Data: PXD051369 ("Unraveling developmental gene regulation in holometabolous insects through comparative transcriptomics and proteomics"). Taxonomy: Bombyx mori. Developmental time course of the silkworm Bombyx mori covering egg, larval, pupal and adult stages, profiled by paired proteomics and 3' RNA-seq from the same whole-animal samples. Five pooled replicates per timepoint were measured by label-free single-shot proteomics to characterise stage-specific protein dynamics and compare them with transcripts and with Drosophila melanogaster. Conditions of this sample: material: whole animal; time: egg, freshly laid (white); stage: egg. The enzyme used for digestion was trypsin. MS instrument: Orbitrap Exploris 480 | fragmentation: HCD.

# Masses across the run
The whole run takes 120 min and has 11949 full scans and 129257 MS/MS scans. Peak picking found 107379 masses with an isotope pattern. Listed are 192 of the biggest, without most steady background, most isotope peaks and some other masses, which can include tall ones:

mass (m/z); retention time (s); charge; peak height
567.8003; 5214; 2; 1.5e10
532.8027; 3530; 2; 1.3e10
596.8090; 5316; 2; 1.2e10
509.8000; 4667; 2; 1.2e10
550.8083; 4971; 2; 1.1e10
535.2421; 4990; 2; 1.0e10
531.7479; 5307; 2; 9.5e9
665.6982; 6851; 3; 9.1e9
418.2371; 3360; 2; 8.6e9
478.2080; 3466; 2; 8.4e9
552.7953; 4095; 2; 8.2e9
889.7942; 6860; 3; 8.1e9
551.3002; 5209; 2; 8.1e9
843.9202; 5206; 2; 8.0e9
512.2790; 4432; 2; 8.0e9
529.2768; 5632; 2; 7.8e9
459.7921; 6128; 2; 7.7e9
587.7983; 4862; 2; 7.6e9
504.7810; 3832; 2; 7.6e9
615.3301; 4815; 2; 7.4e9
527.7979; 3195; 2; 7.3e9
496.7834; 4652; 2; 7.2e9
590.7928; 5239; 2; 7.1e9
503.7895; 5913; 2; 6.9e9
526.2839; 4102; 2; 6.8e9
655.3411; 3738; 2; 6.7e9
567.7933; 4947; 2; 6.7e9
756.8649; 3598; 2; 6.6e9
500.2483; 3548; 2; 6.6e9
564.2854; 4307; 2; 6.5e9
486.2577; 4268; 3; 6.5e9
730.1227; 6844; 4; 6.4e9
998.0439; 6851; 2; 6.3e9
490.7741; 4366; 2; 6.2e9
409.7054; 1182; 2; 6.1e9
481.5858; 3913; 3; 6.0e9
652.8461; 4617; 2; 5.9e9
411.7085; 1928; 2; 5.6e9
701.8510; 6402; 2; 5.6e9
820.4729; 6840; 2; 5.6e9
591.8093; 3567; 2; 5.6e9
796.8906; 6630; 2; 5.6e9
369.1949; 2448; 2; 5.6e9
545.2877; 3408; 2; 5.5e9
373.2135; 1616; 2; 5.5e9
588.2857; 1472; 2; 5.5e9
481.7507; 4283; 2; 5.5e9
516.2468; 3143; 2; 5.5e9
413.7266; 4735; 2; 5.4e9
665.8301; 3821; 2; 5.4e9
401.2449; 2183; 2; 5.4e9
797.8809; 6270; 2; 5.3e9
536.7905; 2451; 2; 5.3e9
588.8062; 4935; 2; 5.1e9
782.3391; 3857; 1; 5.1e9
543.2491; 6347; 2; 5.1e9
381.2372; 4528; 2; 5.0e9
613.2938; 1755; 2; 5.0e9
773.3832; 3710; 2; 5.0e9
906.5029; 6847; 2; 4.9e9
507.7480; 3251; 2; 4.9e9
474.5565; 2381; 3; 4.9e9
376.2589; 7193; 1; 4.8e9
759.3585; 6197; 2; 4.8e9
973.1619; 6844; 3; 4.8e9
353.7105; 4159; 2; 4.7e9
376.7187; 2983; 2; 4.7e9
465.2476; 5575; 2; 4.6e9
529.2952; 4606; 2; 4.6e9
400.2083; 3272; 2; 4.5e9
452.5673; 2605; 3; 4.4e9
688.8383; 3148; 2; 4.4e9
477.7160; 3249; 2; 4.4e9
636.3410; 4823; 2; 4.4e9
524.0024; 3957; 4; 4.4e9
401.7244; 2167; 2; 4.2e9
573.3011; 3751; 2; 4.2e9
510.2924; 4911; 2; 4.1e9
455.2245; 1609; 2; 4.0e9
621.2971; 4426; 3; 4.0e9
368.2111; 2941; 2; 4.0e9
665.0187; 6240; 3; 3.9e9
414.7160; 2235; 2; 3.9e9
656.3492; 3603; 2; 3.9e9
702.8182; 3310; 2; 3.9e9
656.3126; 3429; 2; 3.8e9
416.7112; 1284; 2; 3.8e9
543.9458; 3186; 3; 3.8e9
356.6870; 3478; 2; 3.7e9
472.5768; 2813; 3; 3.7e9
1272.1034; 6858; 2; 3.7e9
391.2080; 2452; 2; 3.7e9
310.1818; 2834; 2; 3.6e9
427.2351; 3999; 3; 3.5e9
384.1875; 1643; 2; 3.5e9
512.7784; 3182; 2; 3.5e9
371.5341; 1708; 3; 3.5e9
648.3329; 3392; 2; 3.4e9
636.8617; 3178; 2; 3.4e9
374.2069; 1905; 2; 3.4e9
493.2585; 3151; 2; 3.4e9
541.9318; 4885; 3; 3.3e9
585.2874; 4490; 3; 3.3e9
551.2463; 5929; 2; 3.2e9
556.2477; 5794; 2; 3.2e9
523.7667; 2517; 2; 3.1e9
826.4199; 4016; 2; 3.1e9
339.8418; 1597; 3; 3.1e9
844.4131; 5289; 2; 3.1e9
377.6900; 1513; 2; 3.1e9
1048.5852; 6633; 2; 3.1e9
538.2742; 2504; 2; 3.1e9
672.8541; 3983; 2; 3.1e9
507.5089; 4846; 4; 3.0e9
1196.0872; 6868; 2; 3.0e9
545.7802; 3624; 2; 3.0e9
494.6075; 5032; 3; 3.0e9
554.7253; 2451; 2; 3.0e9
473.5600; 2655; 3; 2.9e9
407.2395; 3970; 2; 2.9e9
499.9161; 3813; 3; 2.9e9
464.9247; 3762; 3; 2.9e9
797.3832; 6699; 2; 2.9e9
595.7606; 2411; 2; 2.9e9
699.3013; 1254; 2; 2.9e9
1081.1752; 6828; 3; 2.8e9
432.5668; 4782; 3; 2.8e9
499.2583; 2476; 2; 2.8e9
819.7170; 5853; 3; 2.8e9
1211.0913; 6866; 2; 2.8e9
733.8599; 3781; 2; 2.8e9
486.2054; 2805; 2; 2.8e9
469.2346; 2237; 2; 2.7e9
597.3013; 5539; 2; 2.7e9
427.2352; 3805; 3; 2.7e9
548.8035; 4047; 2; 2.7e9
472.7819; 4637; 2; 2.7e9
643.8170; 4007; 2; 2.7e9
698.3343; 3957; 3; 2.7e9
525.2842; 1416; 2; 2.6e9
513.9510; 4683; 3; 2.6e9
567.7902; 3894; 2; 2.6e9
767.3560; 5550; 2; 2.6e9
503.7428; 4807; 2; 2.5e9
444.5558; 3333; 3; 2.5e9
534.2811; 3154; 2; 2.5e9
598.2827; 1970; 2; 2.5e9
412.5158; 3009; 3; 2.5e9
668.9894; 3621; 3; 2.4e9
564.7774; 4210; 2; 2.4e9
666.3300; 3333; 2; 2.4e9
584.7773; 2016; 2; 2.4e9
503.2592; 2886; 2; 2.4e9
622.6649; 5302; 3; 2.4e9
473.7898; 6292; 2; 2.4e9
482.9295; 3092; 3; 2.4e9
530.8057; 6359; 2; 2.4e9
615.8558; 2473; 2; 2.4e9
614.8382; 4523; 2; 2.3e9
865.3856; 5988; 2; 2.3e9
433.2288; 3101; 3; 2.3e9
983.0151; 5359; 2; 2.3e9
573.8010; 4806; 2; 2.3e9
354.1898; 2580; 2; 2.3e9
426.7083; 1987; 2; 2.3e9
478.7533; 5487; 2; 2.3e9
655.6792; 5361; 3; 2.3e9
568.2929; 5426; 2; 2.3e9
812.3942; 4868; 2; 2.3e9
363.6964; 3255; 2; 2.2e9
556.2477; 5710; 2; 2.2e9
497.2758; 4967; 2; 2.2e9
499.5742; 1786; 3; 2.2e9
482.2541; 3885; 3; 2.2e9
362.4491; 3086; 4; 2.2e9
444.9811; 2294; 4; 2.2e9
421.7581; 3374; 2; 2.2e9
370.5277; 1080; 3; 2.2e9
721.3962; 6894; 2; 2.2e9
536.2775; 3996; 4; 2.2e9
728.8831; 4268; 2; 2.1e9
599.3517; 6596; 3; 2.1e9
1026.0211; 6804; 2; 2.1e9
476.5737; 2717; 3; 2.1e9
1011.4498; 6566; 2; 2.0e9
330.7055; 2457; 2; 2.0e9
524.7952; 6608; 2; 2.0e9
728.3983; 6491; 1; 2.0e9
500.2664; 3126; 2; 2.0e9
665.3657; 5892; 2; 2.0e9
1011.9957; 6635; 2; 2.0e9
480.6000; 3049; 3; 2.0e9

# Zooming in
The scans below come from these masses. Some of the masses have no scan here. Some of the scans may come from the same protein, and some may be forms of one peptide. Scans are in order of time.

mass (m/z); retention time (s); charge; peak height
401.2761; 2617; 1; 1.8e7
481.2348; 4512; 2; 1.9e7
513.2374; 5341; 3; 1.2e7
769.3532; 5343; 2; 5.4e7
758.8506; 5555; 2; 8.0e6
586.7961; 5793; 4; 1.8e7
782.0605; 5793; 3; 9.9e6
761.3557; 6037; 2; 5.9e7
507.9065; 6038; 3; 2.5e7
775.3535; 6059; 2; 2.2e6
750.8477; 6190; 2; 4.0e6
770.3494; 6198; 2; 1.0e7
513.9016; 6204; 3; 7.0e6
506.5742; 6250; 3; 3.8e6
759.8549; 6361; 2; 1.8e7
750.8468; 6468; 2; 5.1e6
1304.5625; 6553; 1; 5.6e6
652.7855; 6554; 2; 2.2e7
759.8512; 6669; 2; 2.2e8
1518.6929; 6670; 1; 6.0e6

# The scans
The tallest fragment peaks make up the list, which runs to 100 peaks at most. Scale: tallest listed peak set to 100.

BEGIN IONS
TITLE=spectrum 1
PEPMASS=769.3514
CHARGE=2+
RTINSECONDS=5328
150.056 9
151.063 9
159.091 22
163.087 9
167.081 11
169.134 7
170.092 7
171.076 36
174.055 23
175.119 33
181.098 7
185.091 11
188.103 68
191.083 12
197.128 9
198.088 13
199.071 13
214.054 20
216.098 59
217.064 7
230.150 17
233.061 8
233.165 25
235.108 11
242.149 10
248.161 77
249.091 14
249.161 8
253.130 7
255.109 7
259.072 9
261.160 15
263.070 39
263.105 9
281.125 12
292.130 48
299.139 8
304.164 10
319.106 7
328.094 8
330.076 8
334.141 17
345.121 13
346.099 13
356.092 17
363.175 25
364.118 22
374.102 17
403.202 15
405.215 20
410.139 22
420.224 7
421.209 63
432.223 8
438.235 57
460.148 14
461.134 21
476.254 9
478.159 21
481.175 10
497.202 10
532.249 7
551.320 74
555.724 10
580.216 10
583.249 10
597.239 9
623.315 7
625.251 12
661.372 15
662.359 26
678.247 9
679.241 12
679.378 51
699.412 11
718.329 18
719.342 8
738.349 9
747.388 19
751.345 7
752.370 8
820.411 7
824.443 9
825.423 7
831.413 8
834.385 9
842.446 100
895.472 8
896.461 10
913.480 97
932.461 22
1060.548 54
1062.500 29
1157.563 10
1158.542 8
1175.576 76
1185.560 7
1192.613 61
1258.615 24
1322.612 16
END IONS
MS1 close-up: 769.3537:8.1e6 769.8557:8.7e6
Peptide call: NTM[Oxidation]DFAYQLW[Trp->Kynurenin]TK - 0.90
Source protein: Low molecular mass lipoprotein PBMHP-6 (P09334)
Fragment assignments: y6 842.45 | y7 913.48 | y2 248.16 | y9 1175.58 | y4 551.32 | a2 188.10 | y3-NH3 421.21 | b2 216.10 | y3 438.24 | y8 1060.55 | y5 679.38 | int. YQ 292.13 | int. M[Oxidation]D 263.07 | y5-NH3 662.36 | y10-CH4SO 1258.62 | immonium W 159.09 | int. M[Oxidation]DF 410.14 | int. TM[Oxidation]D 364.12 | b4-NH3 461.13 | b4 478.16 | int. YQL 405.22 | int. DFA 334.14 | y2-H2O 230.15 | y10 1322.61 | y5-H2O 661.37 | int. TM[Oxidation] 249.09 | b4-H2O 460.15 | b2-NH3 199.07 | b3-H2O 345.12 | b2-H2O 198.09 | b6-NH3 679.24 | int. AY 235.11 | int. QL 242.15 | int. DFAY 497.20 | y7-NH3 896.46 | y9-H2O 1157.56 | int. LW[Trp->Kynurenin] 304.16 | int. M[Oxidation]DFA 481.18 | int. AYQL 476.25 | int. DF 263.11 | y7-H2O 895.47 | int. QLW[Trp->Kynurenin] 432.22 | y9-NH3 1158.54 | y3-H2O 420.22 | y6-NH3 825.42

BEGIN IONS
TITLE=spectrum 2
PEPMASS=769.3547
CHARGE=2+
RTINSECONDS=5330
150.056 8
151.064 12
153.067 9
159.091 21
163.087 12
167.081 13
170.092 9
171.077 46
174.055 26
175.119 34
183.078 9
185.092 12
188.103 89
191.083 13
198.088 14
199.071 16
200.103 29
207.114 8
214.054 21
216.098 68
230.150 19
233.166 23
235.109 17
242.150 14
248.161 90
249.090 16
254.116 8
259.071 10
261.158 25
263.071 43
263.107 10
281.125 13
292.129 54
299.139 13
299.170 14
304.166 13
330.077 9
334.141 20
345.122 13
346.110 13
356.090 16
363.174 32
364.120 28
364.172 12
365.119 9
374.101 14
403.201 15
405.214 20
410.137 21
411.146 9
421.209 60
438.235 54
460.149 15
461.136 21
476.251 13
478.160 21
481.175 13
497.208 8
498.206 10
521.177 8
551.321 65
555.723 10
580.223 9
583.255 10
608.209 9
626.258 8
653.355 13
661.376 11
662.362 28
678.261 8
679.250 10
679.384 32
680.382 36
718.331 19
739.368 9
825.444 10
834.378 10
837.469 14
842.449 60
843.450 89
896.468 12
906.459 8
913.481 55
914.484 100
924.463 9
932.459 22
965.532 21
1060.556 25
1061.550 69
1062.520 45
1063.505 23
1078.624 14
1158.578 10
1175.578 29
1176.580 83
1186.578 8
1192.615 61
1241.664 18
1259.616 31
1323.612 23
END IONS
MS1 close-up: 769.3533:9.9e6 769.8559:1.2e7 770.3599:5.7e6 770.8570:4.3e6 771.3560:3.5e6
Same precursor as scan 1 and at about the same time. The peaks in common include that scan's y2, y3, y4, y5, y6, y7, y8 and y9.
Peptide call: NTM[Oxidation]DFAYQLW[Trp->Kynurenin]TK - 0.90
Source protein: Low molecular mass lipoprotein PBMHP-6 (P09334)
Fragment assignments: y2 248.16 | a2 188.10 | b2 216.10 | y4 551.32 | y6 842.45 | y3-NH3 421.21 | y7 913.48 | y3 438.24 | y5 679.38 | y9 1175.58 | y5-NH3 662.36 | int. TM[Oxidation]D 364.12 | y8 1060.56 | immonium W 159.09 | b4 478.16 | b4-NH3 461.14 | int. M[Oxidation]DF 410.14 | int. DFA 334.14 | int. YQL 405.21 | y2-H2O 230.15 | b2-NH3 199.07 | b4-H2O 460.15 | b2-H2O 198.09 | b3-H2O 345.12 | b3-NH3 346.11 | int. AYQL 476.25 | int. M[Oxidation]DFA 481.18 | y7-NH3 896.47 | y5-H2O 661.38 | b6-NH3 679.25 | b5-NH3 608.21 | int. DFAY 497.21 | b6-H2O 678.26

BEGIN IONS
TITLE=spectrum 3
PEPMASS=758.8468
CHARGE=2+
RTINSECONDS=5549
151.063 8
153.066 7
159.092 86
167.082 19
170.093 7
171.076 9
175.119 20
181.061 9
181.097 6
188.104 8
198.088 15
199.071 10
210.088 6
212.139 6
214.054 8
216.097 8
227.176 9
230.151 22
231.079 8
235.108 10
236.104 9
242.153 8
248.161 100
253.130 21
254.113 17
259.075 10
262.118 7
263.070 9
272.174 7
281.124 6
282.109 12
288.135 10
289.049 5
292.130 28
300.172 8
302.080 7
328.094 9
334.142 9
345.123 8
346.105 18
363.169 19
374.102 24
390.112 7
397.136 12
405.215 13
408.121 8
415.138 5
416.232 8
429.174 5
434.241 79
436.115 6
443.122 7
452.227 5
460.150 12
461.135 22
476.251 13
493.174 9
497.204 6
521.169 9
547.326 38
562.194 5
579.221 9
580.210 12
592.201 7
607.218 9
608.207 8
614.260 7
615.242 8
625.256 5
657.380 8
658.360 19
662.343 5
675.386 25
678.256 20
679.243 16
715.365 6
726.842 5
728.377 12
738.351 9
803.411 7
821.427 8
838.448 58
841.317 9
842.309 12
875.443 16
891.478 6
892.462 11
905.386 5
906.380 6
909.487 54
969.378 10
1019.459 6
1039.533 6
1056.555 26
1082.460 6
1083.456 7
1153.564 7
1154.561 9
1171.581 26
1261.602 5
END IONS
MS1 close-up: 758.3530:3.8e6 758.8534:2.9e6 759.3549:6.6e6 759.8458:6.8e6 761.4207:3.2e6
Peptide call: N[Ammonia-loss]TM[Oxidation]DFAYQLWTK - 0.75; or something else - 0.25
Source protein: Low molecular mass lipoprotein PBMHP-6 (P09334), if the peptide is right
Fragment assignments: y2 248.16 | immonium W 159.09 | y3 434.24 | y6 838.45 | y7 909.49 | y4 547.33 | int. YQ 292.13 | y9 1171.58 | y8 1056.56 | y5 675.39 | b4 461.14 | y2-H2O 230.15 | int. AYQ 363.17 | y5-NH3 658.36 | b3 346.11 | b6 679.24 | int. YQL 405.22 | int. AYQL 476.25 | b7 842.31 | b3-CH4SO 282.11 | b4-CH4SO 397.14 | a5 580.21 | y7-NH3 892.46 | int. AY 235.11 | int. WT 288.14 | b2 199.07 | y9-NH3 1154.56 | int. M[Oxidation]D 263.07 | a2 171.08 | int. DFA 334.14 | b3-H2O 328.09 | b2-H2O 181.06 | y3-H2O 416.23 | int. QL 242.15 | int. LW 300.17 | y5-H2O 657.38 | y6-NH3 821.43 | b5 608.21 | b6-CH4SO 615.24 | b9 1083.46 | b4-H2O 443.12 | y9-H2O 1153.56 | y7-H2O 891.48 | int. DFAY 497.20 | y8-NH3 1039.53 | prec-CH4SO++ 726.84

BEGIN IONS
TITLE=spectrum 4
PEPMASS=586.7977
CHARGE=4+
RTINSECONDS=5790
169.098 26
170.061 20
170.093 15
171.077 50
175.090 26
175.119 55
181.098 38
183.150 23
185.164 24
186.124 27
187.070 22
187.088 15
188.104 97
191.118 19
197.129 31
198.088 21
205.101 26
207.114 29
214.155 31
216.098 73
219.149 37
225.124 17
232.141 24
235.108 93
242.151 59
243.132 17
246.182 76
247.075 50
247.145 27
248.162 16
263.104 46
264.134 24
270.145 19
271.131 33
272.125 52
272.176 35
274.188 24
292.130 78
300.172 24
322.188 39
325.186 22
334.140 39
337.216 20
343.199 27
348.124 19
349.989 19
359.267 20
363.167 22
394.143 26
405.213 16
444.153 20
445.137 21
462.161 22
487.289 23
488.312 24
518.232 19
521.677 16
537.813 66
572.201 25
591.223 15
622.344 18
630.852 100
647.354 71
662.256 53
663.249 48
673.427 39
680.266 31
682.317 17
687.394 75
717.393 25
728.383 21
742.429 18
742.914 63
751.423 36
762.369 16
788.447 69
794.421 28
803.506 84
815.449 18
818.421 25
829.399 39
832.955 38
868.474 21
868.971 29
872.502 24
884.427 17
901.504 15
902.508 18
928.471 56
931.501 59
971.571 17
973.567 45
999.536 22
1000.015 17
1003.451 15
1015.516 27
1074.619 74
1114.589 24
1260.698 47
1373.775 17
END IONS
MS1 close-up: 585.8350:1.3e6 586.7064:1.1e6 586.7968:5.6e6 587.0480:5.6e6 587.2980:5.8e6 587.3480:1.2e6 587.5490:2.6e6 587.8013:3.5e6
Peptide call: NTMDFAYQLWTK[Carbamidomethyl]DGKEIVK - 0.90
Source protein: Low molecular mass lipoprotein PBMHP-6 (P09334)
Fragment assignments: y10++ 630.85 | a2 188.10 | y2 246.18 | y11++ 687.39 | y9 1074.62 | b2 216.10 | y7 788.45 | y9++ 537.81 | y12-NH3++ 742.91 | b6-H2O 662.26 | b6-NH3 663.25 | y10 1260.70 | y8 973.57 | int. DFA 334.14 | y6 673.43 | y13++ 832.96 | y12++ 751.42 | b6 680.27 | y14++ iso1 868.97 | int. MDF 394.14 | y4 488.31 | y8++ 487.29 | b4 462.16 | int. AYQ 363.17 | b4-NH3 445.14 | b2-H2O 198.09 | y14++ 868.47 | y3 359.27 | y6++ 337.22 | b4-H2O 444.15 | int. TMD 348.12 | y10-NH3++ 622.34 | y11 1373.78 | int. YQL 405.21 | b5-H2O 591.22

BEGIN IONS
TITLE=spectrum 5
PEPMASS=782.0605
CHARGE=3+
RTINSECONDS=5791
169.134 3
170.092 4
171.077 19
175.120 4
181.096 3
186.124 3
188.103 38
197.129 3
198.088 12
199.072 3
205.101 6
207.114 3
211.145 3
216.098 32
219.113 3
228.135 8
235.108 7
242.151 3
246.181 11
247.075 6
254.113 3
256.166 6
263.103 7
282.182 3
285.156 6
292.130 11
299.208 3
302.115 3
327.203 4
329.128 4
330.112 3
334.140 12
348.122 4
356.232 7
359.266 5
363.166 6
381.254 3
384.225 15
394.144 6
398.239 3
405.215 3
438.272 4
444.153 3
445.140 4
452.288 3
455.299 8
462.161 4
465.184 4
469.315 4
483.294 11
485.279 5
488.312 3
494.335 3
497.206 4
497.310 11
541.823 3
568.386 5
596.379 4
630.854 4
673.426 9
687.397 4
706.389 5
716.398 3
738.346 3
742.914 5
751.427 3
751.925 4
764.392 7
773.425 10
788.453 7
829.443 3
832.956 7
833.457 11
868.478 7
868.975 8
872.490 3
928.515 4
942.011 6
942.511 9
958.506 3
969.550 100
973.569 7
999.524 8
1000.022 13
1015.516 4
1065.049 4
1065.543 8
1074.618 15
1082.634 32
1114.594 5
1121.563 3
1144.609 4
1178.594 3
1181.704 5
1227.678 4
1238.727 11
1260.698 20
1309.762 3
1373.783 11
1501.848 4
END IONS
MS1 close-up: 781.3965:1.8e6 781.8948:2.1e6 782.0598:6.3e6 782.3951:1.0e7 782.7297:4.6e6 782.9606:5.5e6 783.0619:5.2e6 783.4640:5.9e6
Same neutral mass as scan 4, in a different charge state and at about the same time. Recurring here: scan 4's y9, y10, y10++, y11, y11++, y12++, y13++ and y14++.
Peptide call: NTMDFAYQLWTK[Carbamidomethyl]DGKEIVK - 0.90
Source protein: Low molecular mass lipoprotein PBMHP-6 (P09334)
Fragment assignments: a2 188.10 | b2 216.10 | y10 1260.70 | y9 1074.62 | y16++ iso1 1000.02 | int. DFA 334.14 | b2-H2O 198.09 | y13++ iso1 833.46 | y11 1373.78 | y2 246.18 | y15++ iso1 942.51 | y6 673.43 | y16++ 999.52 | y17++ iso1 1065.54 | y14++ iso1 868.98 | y13++ 832.96 | y7 788.45 | y8 973.57 | y14++ 868.48 | y15++ 942.01 | int. MDF 394.14 | int. AYQ 363.17 | y3 359.27 | y12-NH3++ 742.91 | b3-H2O 329.13 | b4-NH3 445.14 | y12 1501.85 | int. MDFA 465.18 | y17++ 1065.05 | y10++ 630.85 | int. DFAY 497.21 | y11++ 687.40 | y12++ iso1 751.93 | b4 462.16 | int. TMD 348.12 | y12++ 751.43 | b2-NH3 199.07 | int. YQL 405.22 | b3-NH3 330.11 | y4 488.31 | b4-H2O 444.15

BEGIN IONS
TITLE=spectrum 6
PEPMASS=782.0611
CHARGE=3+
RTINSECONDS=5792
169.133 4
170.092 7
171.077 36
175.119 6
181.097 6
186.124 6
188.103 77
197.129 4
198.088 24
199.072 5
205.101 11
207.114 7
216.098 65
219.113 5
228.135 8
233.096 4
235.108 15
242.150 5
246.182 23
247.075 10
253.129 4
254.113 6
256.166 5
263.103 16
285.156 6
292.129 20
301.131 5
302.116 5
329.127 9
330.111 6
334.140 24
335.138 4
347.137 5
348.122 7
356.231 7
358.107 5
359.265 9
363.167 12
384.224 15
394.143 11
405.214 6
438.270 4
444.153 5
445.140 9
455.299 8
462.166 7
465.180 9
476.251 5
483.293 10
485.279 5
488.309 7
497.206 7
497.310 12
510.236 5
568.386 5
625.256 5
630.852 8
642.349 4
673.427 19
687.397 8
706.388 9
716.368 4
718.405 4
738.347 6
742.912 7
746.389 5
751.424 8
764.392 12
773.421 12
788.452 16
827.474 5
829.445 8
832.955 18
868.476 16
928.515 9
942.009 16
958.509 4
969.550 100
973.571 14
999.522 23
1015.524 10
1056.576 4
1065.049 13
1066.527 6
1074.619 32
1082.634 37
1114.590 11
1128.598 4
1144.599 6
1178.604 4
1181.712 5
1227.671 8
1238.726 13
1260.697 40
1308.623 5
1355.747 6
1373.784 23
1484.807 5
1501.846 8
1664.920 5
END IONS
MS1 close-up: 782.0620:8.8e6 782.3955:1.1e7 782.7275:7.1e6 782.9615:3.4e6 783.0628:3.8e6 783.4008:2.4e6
Same neutral mass as scan 4, at another charge and at about the same time. Recurring here: that scan's y9, y10, y10++, y11, y11++, y12++, y13++ and y14++.
Peptide call: NTMDFAYQLWTK[Carbamidomethyl]DGKEIVK - 0.90
Source protein: Low molecular mass lipoprotein PBMHP-6 (P09334)
Fragment assignments: a2 188.10 | b2 216.10 | y10 1260.70 | y9 1074.62 | int. DFA 334.14 | b2-H2O 198.09 | y11 1373.78 | y2 246.18 | y16++ 999.52 | int. YQ 292.13 | y6 673.43 | y13++ 832.96 | y15++ 942.01 | y7 788.45 | y14++ 868.48 | int. DF 263.10 | int. AY 235.11 | y8 973.57 | y17++ 1065.05 | int. AYQ 363.17 | int. MDF 394.14 | int. TM-CO 205.10 | int. MD 247.08 | b4-NH3 445.14 | b3-H2O 329.13 | int. MDFA 465.18 | y3 359.27 | y10++ 630.85 | y12++ 751.42 | y11++ 687.40 | y12 1501.85 | int. TMD 348.12 | y12-NH3++ 742.91 | b4 462.17 | int. DFAY 497.21 | y4 488.31 | int. AY-CO 207.11 | b3-NH3 330.11 | int. YQL 405.21 | int. GK 186.12 | int. FA 219.11 | b4-H2O 444.15 | b2-NH3 199.07 | int. FAYQ 510.24 | int. AYQL 476.25 | y12-NH3 1484.81 | b3 347.14 | int. QL 242.15 | int. TM 233.10

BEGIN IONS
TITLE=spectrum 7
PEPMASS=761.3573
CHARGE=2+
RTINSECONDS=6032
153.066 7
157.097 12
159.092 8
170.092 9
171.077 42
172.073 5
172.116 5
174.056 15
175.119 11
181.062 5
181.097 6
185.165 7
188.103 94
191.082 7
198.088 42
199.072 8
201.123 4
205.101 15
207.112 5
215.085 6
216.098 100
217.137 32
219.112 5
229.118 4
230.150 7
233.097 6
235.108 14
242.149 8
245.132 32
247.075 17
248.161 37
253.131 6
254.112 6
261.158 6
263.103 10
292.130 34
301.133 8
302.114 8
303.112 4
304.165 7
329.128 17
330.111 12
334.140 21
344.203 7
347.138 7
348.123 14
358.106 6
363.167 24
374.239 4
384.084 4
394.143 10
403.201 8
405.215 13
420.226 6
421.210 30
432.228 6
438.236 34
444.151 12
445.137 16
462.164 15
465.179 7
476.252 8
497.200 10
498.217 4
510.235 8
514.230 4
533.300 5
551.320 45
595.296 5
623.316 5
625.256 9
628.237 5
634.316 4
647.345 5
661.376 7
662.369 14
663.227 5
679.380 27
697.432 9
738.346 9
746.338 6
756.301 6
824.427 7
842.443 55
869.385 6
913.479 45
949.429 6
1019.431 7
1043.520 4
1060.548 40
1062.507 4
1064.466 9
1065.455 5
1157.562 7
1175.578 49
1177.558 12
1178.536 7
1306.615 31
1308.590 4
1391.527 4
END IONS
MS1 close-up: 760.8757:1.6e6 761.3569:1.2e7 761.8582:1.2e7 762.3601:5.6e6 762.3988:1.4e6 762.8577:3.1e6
Relative to scan 1, the neutral mass is about 15.99 Da lighter. The peaks in common include scan 1's y2, y3, y4, y5, y6, y7, y8 and y9. Moved by the same mass: that scan's b4 to 462.16, y10 to 1306.62.
Peptide call: NTMDFAYQLW[Trp->Kynurenin]TK - 0.90
Source protein: Low molecular mass lipoprotein PBMHP-6 (P09334)
Fragment assignments: b2 216.10 | a2 188.10 | y6 842.44 | y9 1175.58 | y4 551.32 | y7 913.48 | b2-H2O 198.09 | y8 1060.55 | y2 248.16 | int. YQ 292.13 | y3 438.24 | y10 1306.62 | y3-NH3 421.21 | y5 679.38 | int. AYQ 363.17 | int. DFA 334.14 | b3-H2O 329.13 | int. MD 247.08 | b4-NH3 445.14 | int. TM-CO 205.10 | b4 462.16 | int. AY 235.11 | int. TMD 348.12 | int. YQL 405.22 | b3-NH3 330.11 | b4-H2O 444.15 | int. DF 263.10 | int. MDF 394.14 | int. DFAY 497.20 | b2-NH3 199.07 | int. AYQL 476.25 | int. QL 242.15 | immonium W 159.09 | int. FAYQ 510.24 | int. MDFA 465.18 | y6-H2O 824.43 | y2-H2O 230.15 | int. LW[Trp->Kynurenin] 304.17 | b3 347.14 | y9-H2O 1157.56 | y3-H2O 420.23 | int. QLW[Trp->Kynurenin] 432.23 | int. TM-H2O 215.09 | int. TM 233.10 | int. FA 219.11 | int. AY-CO 207.11 | y8-NH3 1043.52

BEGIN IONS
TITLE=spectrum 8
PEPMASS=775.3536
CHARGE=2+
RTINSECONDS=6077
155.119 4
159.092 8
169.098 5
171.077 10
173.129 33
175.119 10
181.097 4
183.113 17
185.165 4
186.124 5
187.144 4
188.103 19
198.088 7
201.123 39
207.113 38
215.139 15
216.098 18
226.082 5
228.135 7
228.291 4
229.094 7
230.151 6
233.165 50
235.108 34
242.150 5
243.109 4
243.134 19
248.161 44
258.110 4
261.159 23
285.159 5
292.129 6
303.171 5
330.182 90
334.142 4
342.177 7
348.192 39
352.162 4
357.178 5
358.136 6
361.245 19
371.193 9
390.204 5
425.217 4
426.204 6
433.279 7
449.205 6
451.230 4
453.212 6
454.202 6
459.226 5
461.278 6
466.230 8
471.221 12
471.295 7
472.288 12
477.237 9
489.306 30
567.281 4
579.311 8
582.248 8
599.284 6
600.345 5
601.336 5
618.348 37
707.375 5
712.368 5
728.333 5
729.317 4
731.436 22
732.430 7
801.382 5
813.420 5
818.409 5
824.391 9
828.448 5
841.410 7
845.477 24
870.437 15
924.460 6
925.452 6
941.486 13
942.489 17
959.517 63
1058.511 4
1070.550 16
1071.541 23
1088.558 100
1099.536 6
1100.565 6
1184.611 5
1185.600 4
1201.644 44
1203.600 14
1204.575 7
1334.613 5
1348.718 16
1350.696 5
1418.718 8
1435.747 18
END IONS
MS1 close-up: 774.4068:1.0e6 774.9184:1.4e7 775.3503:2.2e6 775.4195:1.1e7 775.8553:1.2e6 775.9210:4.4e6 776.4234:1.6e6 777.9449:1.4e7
Compared with scan 7, this peptide measures about 27.99 Da heavier. Recurring here: that scan's b2 and y2. Shifted by that mass: that scan's y3 to 466.23, y4 to 579.31, y5 to 707.38, y6 to 870.44, y7 to 941.49.
Peptide call: NTMDFAYQLW[Dioxidation]TK - 0.90
Source protein: Low molecular mass lipoprotein PBMHP-6 (P09334)
Fragment assignments: y8 1088.56 | y2 248.16 | a2 188.10 | b2 216.10 | y6 870.44 | y7 941.49 | y3 466.23 | y4 579.31 | immonium W 159.09 | b2-H2O 198.09 | y3-NH3 449.21 | y2-H2O 230.15 | y7-NH3 924.46 | y5 707.38 | y10 1334.61 | int. DFA 334.14

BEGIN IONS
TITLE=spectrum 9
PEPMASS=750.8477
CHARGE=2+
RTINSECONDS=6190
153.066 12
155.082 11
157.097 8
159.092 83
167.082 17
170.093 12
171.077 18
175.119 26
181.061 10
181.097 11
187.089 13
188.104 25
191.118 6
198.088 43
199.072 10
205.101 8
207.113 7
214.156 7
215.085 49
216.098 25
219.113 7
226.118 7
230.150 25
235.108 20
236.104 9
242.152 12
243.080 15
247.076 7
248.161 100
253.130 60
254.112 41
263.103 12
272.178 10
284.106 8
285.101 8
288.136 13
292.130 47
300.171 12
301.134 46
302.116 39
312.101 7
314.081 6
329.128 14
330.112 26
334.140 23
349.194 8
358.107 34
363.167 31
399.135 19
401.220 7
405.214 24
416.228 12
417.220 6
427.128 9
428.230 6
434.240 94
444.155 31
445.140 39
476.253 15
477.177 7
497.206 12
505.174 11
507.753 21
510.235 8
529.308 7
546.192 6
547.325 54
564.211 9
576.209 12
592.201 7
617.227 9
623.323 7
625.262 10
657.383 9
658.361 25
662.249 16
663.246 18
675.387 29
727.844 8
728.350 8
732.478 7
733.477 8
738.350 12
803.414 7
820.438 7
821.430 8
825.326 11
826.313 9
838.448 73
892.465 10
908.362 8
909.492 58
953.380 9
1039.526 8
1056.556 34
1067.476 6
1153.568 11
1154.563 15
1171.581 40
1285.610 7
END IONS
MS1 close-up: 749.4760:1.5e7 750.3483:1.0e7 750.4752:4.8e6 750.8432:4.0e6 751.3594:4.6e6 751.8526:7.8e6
Peptide call: none found

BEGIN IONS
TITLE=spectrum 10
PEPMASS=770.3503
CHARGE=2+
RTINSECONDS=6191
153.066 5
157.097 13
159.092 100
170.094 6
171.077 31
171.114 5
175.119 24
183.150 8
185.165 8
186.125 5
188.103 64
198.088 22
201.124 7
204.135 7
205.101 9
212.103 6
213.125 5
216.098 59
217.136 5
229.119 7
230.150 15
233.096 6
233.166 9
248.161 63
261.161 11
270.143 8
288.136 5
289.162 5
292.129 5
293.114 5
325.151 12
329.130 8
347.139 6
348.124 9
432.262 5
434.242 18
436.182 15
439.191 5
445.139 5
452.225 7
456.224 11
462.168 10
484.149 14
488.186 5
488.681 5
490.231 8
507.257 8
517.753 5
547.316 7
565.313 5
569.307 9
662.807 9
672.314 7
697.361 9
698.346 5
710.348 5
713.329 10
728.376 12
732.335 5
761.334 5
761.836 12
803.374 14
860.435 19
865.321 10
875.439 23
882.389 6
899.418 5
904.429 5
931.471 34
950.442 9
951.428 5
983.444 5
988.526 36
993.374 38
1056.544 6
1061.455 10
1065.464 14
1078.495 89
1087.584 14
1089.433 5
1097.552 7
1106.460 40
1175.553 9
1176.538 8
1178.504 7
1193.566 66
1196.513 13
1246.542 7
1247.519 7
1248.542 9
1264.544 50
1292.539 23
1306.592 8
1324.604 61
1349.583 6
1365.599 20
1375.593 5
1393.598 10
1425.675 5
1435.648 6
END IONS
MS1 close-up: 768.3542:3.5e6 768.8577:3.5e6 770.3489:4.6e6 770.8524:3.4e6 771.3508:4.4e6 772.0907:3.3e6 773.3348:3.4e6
Relative to scan 8, the neutral mass is about 10.01 Da lighter. Recurring here: scan 8's b2 and y2. Moved by the same mass: that scan's y10 to 1324.60.
Peptide call: NTMDFAYQLWTK and a sodium ion in place of a proton (+21.982 Da), position not fixed by the fragments - 0.90
Source protein: Low molecular mass lipoprotein PBMHP-6 (P09334)
Fragment assignments: immonium W 159.09 | y9 1193.57 | a2 188.10 | y2 248.16 | y10 1324.60 | b2 216.10 | a10 1264.54 | b9 1106.46 | b8 993.37 | b10 1292.54 | b2-H2O 198.09 | a11 1365.60 | y3 434.24 | y2-H2O 230.15 | b4 484.15 | prec-NH3++ 761.84 | y11++ 713.33 | b7 865.32 | b11 1393.60 | y9-H2O 1175.55 | y10++ 662.81 | int. TM-CO 205.10 | y9-NH3 1176.54 | y10-H2O 1306.59 | b3-H2O 329.13 | y8 1056.54 | int. TM 233.10 | b3 347.14 | b9-NH3 1089.43 | int. YQ 292.13 | int. WT 288.14 | b11-H2O 1375.59

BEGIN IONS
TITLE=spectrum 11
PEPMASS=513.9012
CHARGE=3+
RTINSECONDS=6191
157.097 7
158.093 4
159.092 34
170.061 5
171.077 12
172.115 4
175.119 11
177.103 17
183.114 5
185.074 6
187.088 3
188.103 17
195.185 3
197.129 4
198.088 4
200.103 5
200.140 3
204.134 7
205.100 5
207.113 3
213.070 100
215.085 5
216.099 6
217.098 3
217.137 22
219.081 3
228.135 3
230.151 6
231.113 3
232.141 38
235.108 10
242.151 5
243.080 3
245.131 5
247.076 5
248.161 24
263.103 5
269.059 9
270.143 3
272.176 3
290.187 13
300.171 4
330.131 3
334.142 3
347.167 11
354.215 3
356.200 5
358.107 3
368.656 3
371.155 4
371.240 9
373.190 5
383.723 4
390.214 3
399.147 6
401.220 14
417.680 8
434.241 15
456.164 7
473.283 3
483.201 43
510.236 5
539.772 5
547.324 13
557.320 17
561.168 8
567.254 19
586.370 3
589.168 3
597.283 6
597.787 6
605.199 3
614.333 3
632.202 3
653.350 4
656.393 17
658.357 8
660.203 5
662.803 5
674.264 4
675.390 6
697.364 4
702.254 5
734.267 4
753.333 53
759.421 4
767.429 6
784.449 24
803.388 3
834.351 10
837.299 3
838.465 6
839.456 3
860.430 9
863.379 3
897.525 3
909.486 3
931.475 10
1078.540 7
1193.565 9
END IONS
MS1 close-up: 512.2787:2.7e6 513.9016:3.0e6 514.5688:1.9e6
Same neutral mass and time as scan 10, whose b2, y2, y3, y9 and y10++ recur. So it is probably the same peptide, although on its own this scan gives no match.
Peptide call: none found

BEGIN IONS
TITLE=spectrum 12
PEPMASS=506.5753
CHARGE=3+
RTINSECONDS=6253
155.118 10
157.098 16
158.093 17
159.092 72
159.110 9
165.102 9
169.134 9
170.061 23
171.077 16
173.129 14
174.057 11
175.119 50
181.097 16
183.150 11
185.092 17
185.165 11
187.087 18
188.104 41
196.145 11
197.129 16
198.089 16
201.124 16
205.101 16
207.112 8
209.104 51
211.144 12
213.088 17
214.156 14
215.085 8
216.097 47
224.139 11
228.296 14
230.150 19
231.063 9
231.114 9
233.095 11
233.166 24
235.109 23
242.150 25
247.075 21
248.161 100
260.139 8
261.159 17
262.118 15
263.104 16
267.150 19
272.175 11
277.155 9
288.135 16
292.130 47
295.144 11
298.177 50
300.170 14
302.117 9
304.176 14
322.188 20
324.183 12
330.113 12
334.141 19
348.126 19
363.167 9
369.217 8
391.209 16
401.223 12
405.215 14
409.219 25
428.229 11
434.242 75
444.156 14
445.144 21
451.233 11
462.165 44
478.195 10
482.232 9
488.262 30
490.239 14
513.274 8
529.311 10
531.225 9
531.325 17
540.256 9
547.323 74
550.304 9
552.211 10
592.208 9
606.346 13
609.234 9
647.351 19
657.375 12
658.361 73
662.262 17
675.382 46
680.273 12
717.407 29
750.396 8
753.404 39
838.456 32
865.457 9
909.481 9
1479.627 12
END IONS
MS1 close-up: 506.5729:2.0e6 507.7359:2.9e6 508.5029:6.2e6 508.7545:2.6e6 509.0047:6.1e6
Compared with scan 7, this peptide measures about 4.00 Da lighter. Recurring here: that scan's b2, b4 and y2. Shifted by that mass: scan 7's y3 to 434.24, y4 to 547.32, y5 to 675.38, y7 to 909.48.
Peptide call: NTMDFAYQLWTK - 0.99
Source protein: Low molecular mass lipoprotein PBMHP-6 (P09334)
Fragment assignments: y2 248.16 | y3 434.24 | y4 547.32 | y5-NH3 658.36 | immonium W 159.09 | b2 216.10 | y5 675.38 | b4 462.17 | a2 188.10 | b4-NH3 445.14 | int. DFA 334.14 | y2-H2O 230.15 | b6-H2O 662.26 | b2-H2O 198.09 | b4-H2O 444.16 | int. YQL 405.22 | b6 680.27 | y5-H2O 657.38 | b3-NH3 330.11 | int. QLW 428.23 | y4-H2O 529.31 | b5 609.23 | int. AYQ 363.17 | b5-NH3 592.21 | y7 909.48

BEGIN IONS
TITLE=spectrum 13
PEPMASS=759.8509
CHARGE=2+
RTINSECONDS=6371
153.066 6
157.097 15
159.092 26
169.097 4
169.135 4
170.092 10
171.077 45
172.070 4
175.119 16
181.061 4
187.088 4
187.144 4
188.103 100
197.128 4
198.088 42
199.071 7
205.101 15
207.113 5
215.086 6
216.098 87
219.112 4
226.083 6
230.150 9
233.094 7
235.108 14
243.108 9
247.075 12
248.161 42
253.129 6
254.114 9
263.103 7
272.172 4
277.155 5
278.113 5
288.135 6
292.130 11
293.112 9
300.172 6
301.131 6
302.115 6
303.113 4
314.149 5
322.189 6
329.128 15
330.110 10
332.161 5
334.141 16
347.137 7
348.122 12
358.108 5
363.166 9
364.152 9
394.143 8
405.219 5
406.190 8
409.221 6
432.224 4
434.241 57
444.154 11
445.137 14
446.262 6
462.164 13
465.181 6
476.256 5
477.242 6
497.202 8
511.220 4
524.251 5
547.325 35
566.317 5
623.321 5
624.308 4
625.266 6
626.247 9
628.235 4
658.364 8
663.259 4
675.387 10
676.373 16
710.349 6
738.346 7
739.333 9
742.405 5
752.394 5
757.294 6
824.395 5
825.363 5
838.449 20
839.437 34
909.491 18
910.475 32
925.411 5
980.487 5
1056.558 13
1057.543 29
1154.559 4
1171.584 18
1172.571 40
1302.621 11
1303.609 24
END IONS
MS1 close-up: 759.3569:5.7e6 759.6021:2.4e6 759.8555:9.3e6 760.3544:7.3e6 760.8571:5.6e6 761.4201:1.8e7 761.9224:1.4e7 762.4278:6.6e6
Relative to scan 12, the neutral mass is about 0.98 Da heavier. Recurring here: scan 12's b2, b4, y2, y3 and y4. Moved by the same mass: that scan's y5 to 676.37, y7 to 910.48.
Peptide call: NTMDFAYQ[Deamidated]LWTK - 0.90
Source protein: Low molecular mass lipoprotein PBMHP-6 (P09334)
Fragment assignments: a2 188.10 | b2 216.10 | y3 434.24 | y2 248.16 | b2-H2O 198.09 | y9 1172.57 | y4 547.33 | y6 839.44 | y7 910.48 | y8 1057.54 | immonium W 159.09 | y10 1303.61 | y5 676.37 | int. DFA 334.14 | int. TM-CO 205.10 | b3-H2O 329.13 | b4-NH3 445.14 | int. AY 235.11 | b4 462.16 | int. TMD 348.12 | int. MD 247.08 | b4-H2O 444.15 | b3-NH3 330.11 | int. YQ[Deamidated] 293.11 | int. AYQ[Deamidated] 364.15 | y2-H2O 230.15 | y5-H2O 658.36 | int. DFAY 497.20 | int. MDF 394.14 | int. TM 233.09 | b3 347.14 | int. DF 263.10 | b2-NH3 199.07 | int. WT 288.14 | int. LW 300.17 | int. MDFA 465.18 | int. TM-H2O 215.09 | int. AY-CO 207.11 | int. FA 219.11 | y9-H2O 1154.56 | int. FAYQ[Deamidated] 511.22

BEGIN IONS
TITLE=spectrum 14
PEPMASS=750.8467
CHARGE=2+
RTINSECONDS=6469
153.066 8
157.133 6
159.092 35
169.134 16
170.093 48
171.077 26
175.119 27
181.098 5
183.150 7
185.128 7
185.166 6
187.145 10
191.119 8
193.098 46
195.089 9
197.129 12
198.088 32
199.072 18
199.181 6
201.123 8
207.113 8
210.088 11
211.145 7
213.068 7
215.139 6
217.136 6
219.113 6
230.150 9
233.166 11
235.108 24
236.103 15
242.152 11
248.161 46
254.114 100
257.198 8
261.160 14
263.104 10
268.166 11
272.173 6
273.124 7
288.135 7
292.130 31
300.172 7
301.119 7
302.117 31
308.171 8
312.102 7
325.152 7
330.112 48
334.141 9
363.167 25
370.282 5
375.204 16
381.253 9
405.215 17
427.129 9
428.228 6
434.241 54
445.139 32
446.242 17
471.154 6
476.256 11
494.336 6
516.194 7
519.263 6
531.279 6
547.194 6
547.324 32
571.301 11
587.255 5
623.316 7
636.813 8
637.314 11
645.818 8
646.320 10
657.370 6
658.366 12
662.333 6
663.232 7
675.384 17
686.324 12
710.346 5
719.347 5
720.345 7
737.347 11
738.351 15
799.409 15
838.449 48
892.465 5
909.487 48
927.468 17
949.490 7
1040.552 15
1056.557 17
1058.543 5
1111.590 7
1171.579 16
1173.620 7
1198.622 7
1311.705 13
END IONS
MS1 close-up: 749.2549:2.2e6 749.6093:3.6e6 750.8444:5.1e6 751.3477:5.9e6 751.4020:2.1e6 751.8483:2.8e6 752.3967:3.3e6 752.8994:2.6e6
Against scan 12, this peptide measures about 17.03 Da lighter. Shared peaks include that scan's y2, y3, y4, y5 and y7. Moved by the same mass: scan 12's b2 to 199.07, b4 to 445.14.
Peptide call: N[Ammonia-loss]TMDFAYQLWTK - 0.55; or something else - 0.45
Source protein: Low molecular mass lipoprotein PBMHP-6 (P09334), if the peptide is right
Fragment assignments: y3 434.24 | b3 330.11 | y6 838.45 | y7 909.49 | y2 248.16 | immonium W 159.09 | b4 445.14 | y4 547.32 | a3 302.12 | a2 171.08 | int. AYQ 363.17 | b2 199.07 | y7-H2O++ 446.24 | y8 1056.56 | y5 675.38 | int. YQL 405.22 | y9 1171.58 | b4-H2O 427.13 | y2-H2O 230.15 | int. DFA 334.14 | b3-H2O 312.10 | int. QLW 428.23 | y5-H2O 657.37 | y7-NH3 892.47

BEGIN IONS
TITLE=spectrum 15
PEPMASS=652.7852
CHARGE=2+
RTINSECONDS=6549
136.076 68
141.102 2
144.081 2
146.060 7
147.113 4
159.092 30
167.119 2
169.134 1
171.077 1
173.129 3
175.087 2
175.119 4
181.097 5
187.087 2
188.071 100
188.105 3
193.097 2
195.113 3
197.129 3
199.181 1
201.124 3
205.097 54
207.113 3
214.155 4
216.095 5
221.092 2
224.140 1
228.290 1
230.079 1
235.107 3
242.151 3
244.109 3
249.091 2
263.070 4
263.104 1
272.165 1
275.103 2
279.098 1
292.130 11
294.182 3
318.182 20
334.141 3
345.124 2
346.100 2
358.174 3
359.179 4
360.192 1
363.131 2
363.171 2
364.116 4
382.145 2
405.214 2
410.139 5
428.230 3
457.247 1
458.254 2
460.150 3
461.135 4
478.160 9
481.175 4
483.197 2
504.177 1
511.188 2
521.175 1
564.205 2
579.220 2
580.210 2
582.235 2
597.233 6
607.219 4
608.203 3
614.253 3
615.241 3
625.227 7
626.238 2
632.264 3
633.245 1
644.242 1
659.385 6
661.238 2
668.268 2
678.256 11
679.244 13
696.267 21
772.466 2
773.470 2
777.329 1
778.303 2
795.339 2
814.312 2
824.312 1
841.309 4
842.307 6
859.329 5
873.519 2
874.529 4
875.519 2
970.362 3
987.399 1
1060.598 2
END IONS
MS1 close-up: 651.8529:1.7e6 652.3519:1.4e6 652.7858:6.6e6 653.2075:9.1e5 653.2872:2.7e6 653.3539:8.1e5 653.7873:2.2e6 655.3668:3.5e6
Compared with scan 1, this peptide measures about 233.13 Da lighter. The peaks in common include scan 1's b2 and b4. Shifted by that mass: scan 1's y3 to 205.10 (y1 here), y4 to 318.18 (y2 here).
Peptide call: NTM[Oxidation]DFAYQLW - 0.99
Source protein: Low molecular mass lipoprotein PBMHP-6 (P09334)
Fragment assignments: immonium Y 136.08 | y1 205.10 | immonium W 159.09 | b6 696.27 | y2 318.18 | b6-NH3 679.24 | int. YQ 292.13 | b6-H2O 678.26 | b4 478.16 | b5 625.23 | a5 597.23 | b7-NH3 842.31 | b7 859.33 | int. M[Oxidation]DF 410.14 | b2 216.10 | b4-NH3 461.14 | int. M[Oxidation]D 263.07 | int. M[Oxidation]DFA 481.18 | b5-H2O 607.22 | int. QL-CO 214.16 | int. TM[Oxidation]D 364.12 | b7-H2O 841.31 | b4-H2O 460.15 | b6-CH4SO 632.26 | int. AY 235.11 | y3-H2O 428.23 | int. DFA 334.14 | a2 188.11 | int. QL 242.15 | b8-NH3 970.36 | int. AY-CO 207.11 | b5-NH3 608.20 | b3-NH3 346.10 | a6 668.27 | b3 363.13 | int. YQL 405.21 | int. TM[Oxidation] 249.09 | int. TM[Oxidation]DF 511.19 | b3-H2O 345.12 | y1-H2O 187.09 | int. DF 263.10 | b8 987.40

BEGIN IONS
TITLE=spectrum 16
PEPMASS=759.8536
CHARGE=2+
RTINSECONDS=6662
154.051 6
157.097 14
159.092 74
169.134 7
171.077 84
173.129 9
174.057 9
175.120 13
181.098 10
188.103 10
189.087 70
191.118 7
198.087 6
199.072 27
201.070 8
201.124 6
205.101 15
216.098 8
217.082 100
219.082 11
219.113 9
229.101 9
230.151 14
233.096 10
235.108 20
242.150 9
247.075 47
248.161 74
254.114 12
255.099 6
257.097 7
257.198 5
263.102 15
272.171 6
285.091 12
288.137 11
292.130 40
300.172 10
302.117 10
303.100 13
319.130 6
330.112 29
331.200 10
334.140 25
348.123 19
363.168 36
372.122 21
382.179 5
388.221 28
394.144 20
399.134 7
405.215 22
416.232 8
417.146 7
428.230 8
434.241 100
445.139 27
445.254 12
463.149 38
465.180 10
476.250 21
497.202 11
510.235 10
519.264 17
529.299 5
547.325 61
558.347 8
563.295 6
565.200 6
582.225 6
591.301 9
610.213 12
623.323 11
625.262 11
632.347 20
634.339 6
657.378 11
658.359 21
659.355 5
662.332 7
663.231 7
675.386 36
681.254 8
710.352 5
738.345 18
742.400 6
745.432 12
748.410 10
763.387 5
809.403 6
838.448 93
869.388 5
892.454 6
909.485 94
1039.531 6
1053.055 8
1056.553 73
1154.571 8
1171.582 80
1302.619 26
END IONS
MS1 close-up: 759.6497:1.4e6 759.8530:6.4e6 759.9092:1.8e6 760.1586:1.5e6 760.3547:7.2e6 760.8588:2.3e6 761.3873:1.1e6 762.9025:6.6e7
The same precursor as scan 13, but 5 min later. A modification may sit on another residue here, which would move the fragments between the two sites. Recurring here: that scan's y2, y3 and y4.
Peptide call: N[Deamidated]TMDFAYQLWTK - 0.98
Source protein: Low molecular mass lipoprotein PBMHP-6 (P09334)
Fragment assignments: b2 217.08 | y3 434.24 | y7 909.49 | y6 838.45 | y9 1171.58 | y2 248.16 | immonium W 159.09 | y8 1056.55 | a2 189.09 | y4 547.33 | int. MD 247.08 | int. YQ 292.13 | b4 463.15 | int. AYQ 363.17 | y5 675.39 | b3-H2O 330.11 | b2-H2O 199.07 | b4-H2O 445.14 | y10 1302.62 | int. DFA 334.14 | int. YQL 405.22 | int. AYQL 476.25 | y5-NH3 658.36 | int. MDF 394.14 | int. AY 235.11 | b3 348.12 | int. TM-CO 205.10 | int. DF 263.10 | y2-H2O 230.15 | b5 610.21 | int. MD-CO 219.08 | int. DFAY 497.20 | y5-H2O 657.38 | int. WT 288.14 | int. FAYQ 510.24 | int. MDFA 465.18 | int. LW 300.17 | int. TM 233.10 | int. QL 242.15 | int. FA 219.11 | int. QLW 428.23 | b6 681.25 | y3-H2O 416.23 | int. FA-CO 191.12 | y8-NH3 1039.53 | y7-NH3 892.45 | a5 582.23 | int. FAY 382.18

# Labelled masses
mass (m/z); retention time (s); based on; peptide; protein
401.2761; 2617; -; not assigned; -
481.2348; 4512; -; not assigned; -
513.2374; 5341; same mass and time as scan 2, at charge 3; NTM[Oxidation]DFAYQLW[Trp->Kynurenin]TK; Low molecular mass lipoprotein PBMHP-6 (P09334)
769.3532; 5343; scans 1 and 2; NTM[Oxidation]DFAYQLW[Trp->Kynurenin]TK; Low molecular mass lipoprotein PBMHP-6 (P09334)
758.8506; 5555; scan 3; N[Ammonia-loss]TM[Oxidation]DFAYQLWTK (uncertain); Low molecular mass lipoprotein PBMHP-6 (P09334), if the peptide is right
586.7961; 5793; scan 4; NTMDFAYQLWTK[Carbamidomethyl]DGKEIVK; Low molecular mass lipoprotein PBMHP-6 (P09334)
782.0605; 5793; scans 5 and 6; NTMDFAYQLWTK[Carbamidomethyl]DGKEIVK; Low molecular mass lipoprotein PBMHP-6 (P09334)
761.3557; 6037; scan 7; NTMDFAYQLW[Trp->Kynurenin]TK; Low molecular mass lipoprotein PBMHP-6 (P09334)
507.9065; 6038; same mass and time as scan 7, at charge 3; NTMDFAYQLW[Trp->Kynurenin]TK; Low molecular mass lipoprotein PBMHP-6 (P09334)
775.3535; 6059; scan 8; NTMDFAYQLW[Dioxidation]TK; Low molecular mass lipoprotein PBMHP-6 (P09334)
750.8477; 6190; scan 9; not assigned; -
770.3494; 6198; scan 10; NTMDFAYQLWTK and a sodium ion in place of a proton (+21.982 Da), position not fixed by the fragments; Low molecular mass lipoprotein PBMHP-6 (P09334)
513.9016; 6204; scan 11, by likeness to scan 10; NTMDFAYQLWTK, carrying a sodium ion in place of a proton (+21.982 Da) at an undetermined site; Low molecular mass lipoprotein PBMHP-6 (P09334)
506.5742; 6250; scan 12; NTMDFAYQLWTK; Low molecular mass lipoprotein PBMHP-6 (P09334)
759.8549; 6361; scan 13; NTMDFAYQ[Deamidated]LWTK; Low molecular mass lipoprotein PBMHP-6 (P09334)
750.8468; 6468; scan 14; N[Ammonia-loss]TMDFAYQLWTK (uncertain); Low molecular mass lipoprotein PBMHP-6 (P09334), if the peptide is right
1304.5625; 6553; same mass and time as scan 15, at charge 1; NTM[Oxidation]DFAYQLW; Low molecular mass lipoprotein PBMHP-6 (P09334)
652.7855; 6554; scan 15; NTM[Oxidation]DFAYQLW; Low molecular mass lipoprotein PBMHP-6 (P09334)
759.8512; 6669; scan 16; N[Deamidated]TMDFAYQLWTK; Low molecular mass lipoprotein PBMHP-6 (P09334)
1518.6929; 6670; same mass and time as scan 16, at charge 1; N[Deamidated]TMDFAYQLWTK; Low molecular mass lipoprotein PBMHP-6 (P09334)

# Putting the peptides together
- Scans 1, 2, 4, 5, 6, 7, 8, 10, 12, 13, 15 and 16: 3 peptides of Low molecular mass lipoprotein PBMHP-6 (P09334). These scans cover residues 75-93 of its 256 residues. Scans 3 and 14 may belong here too.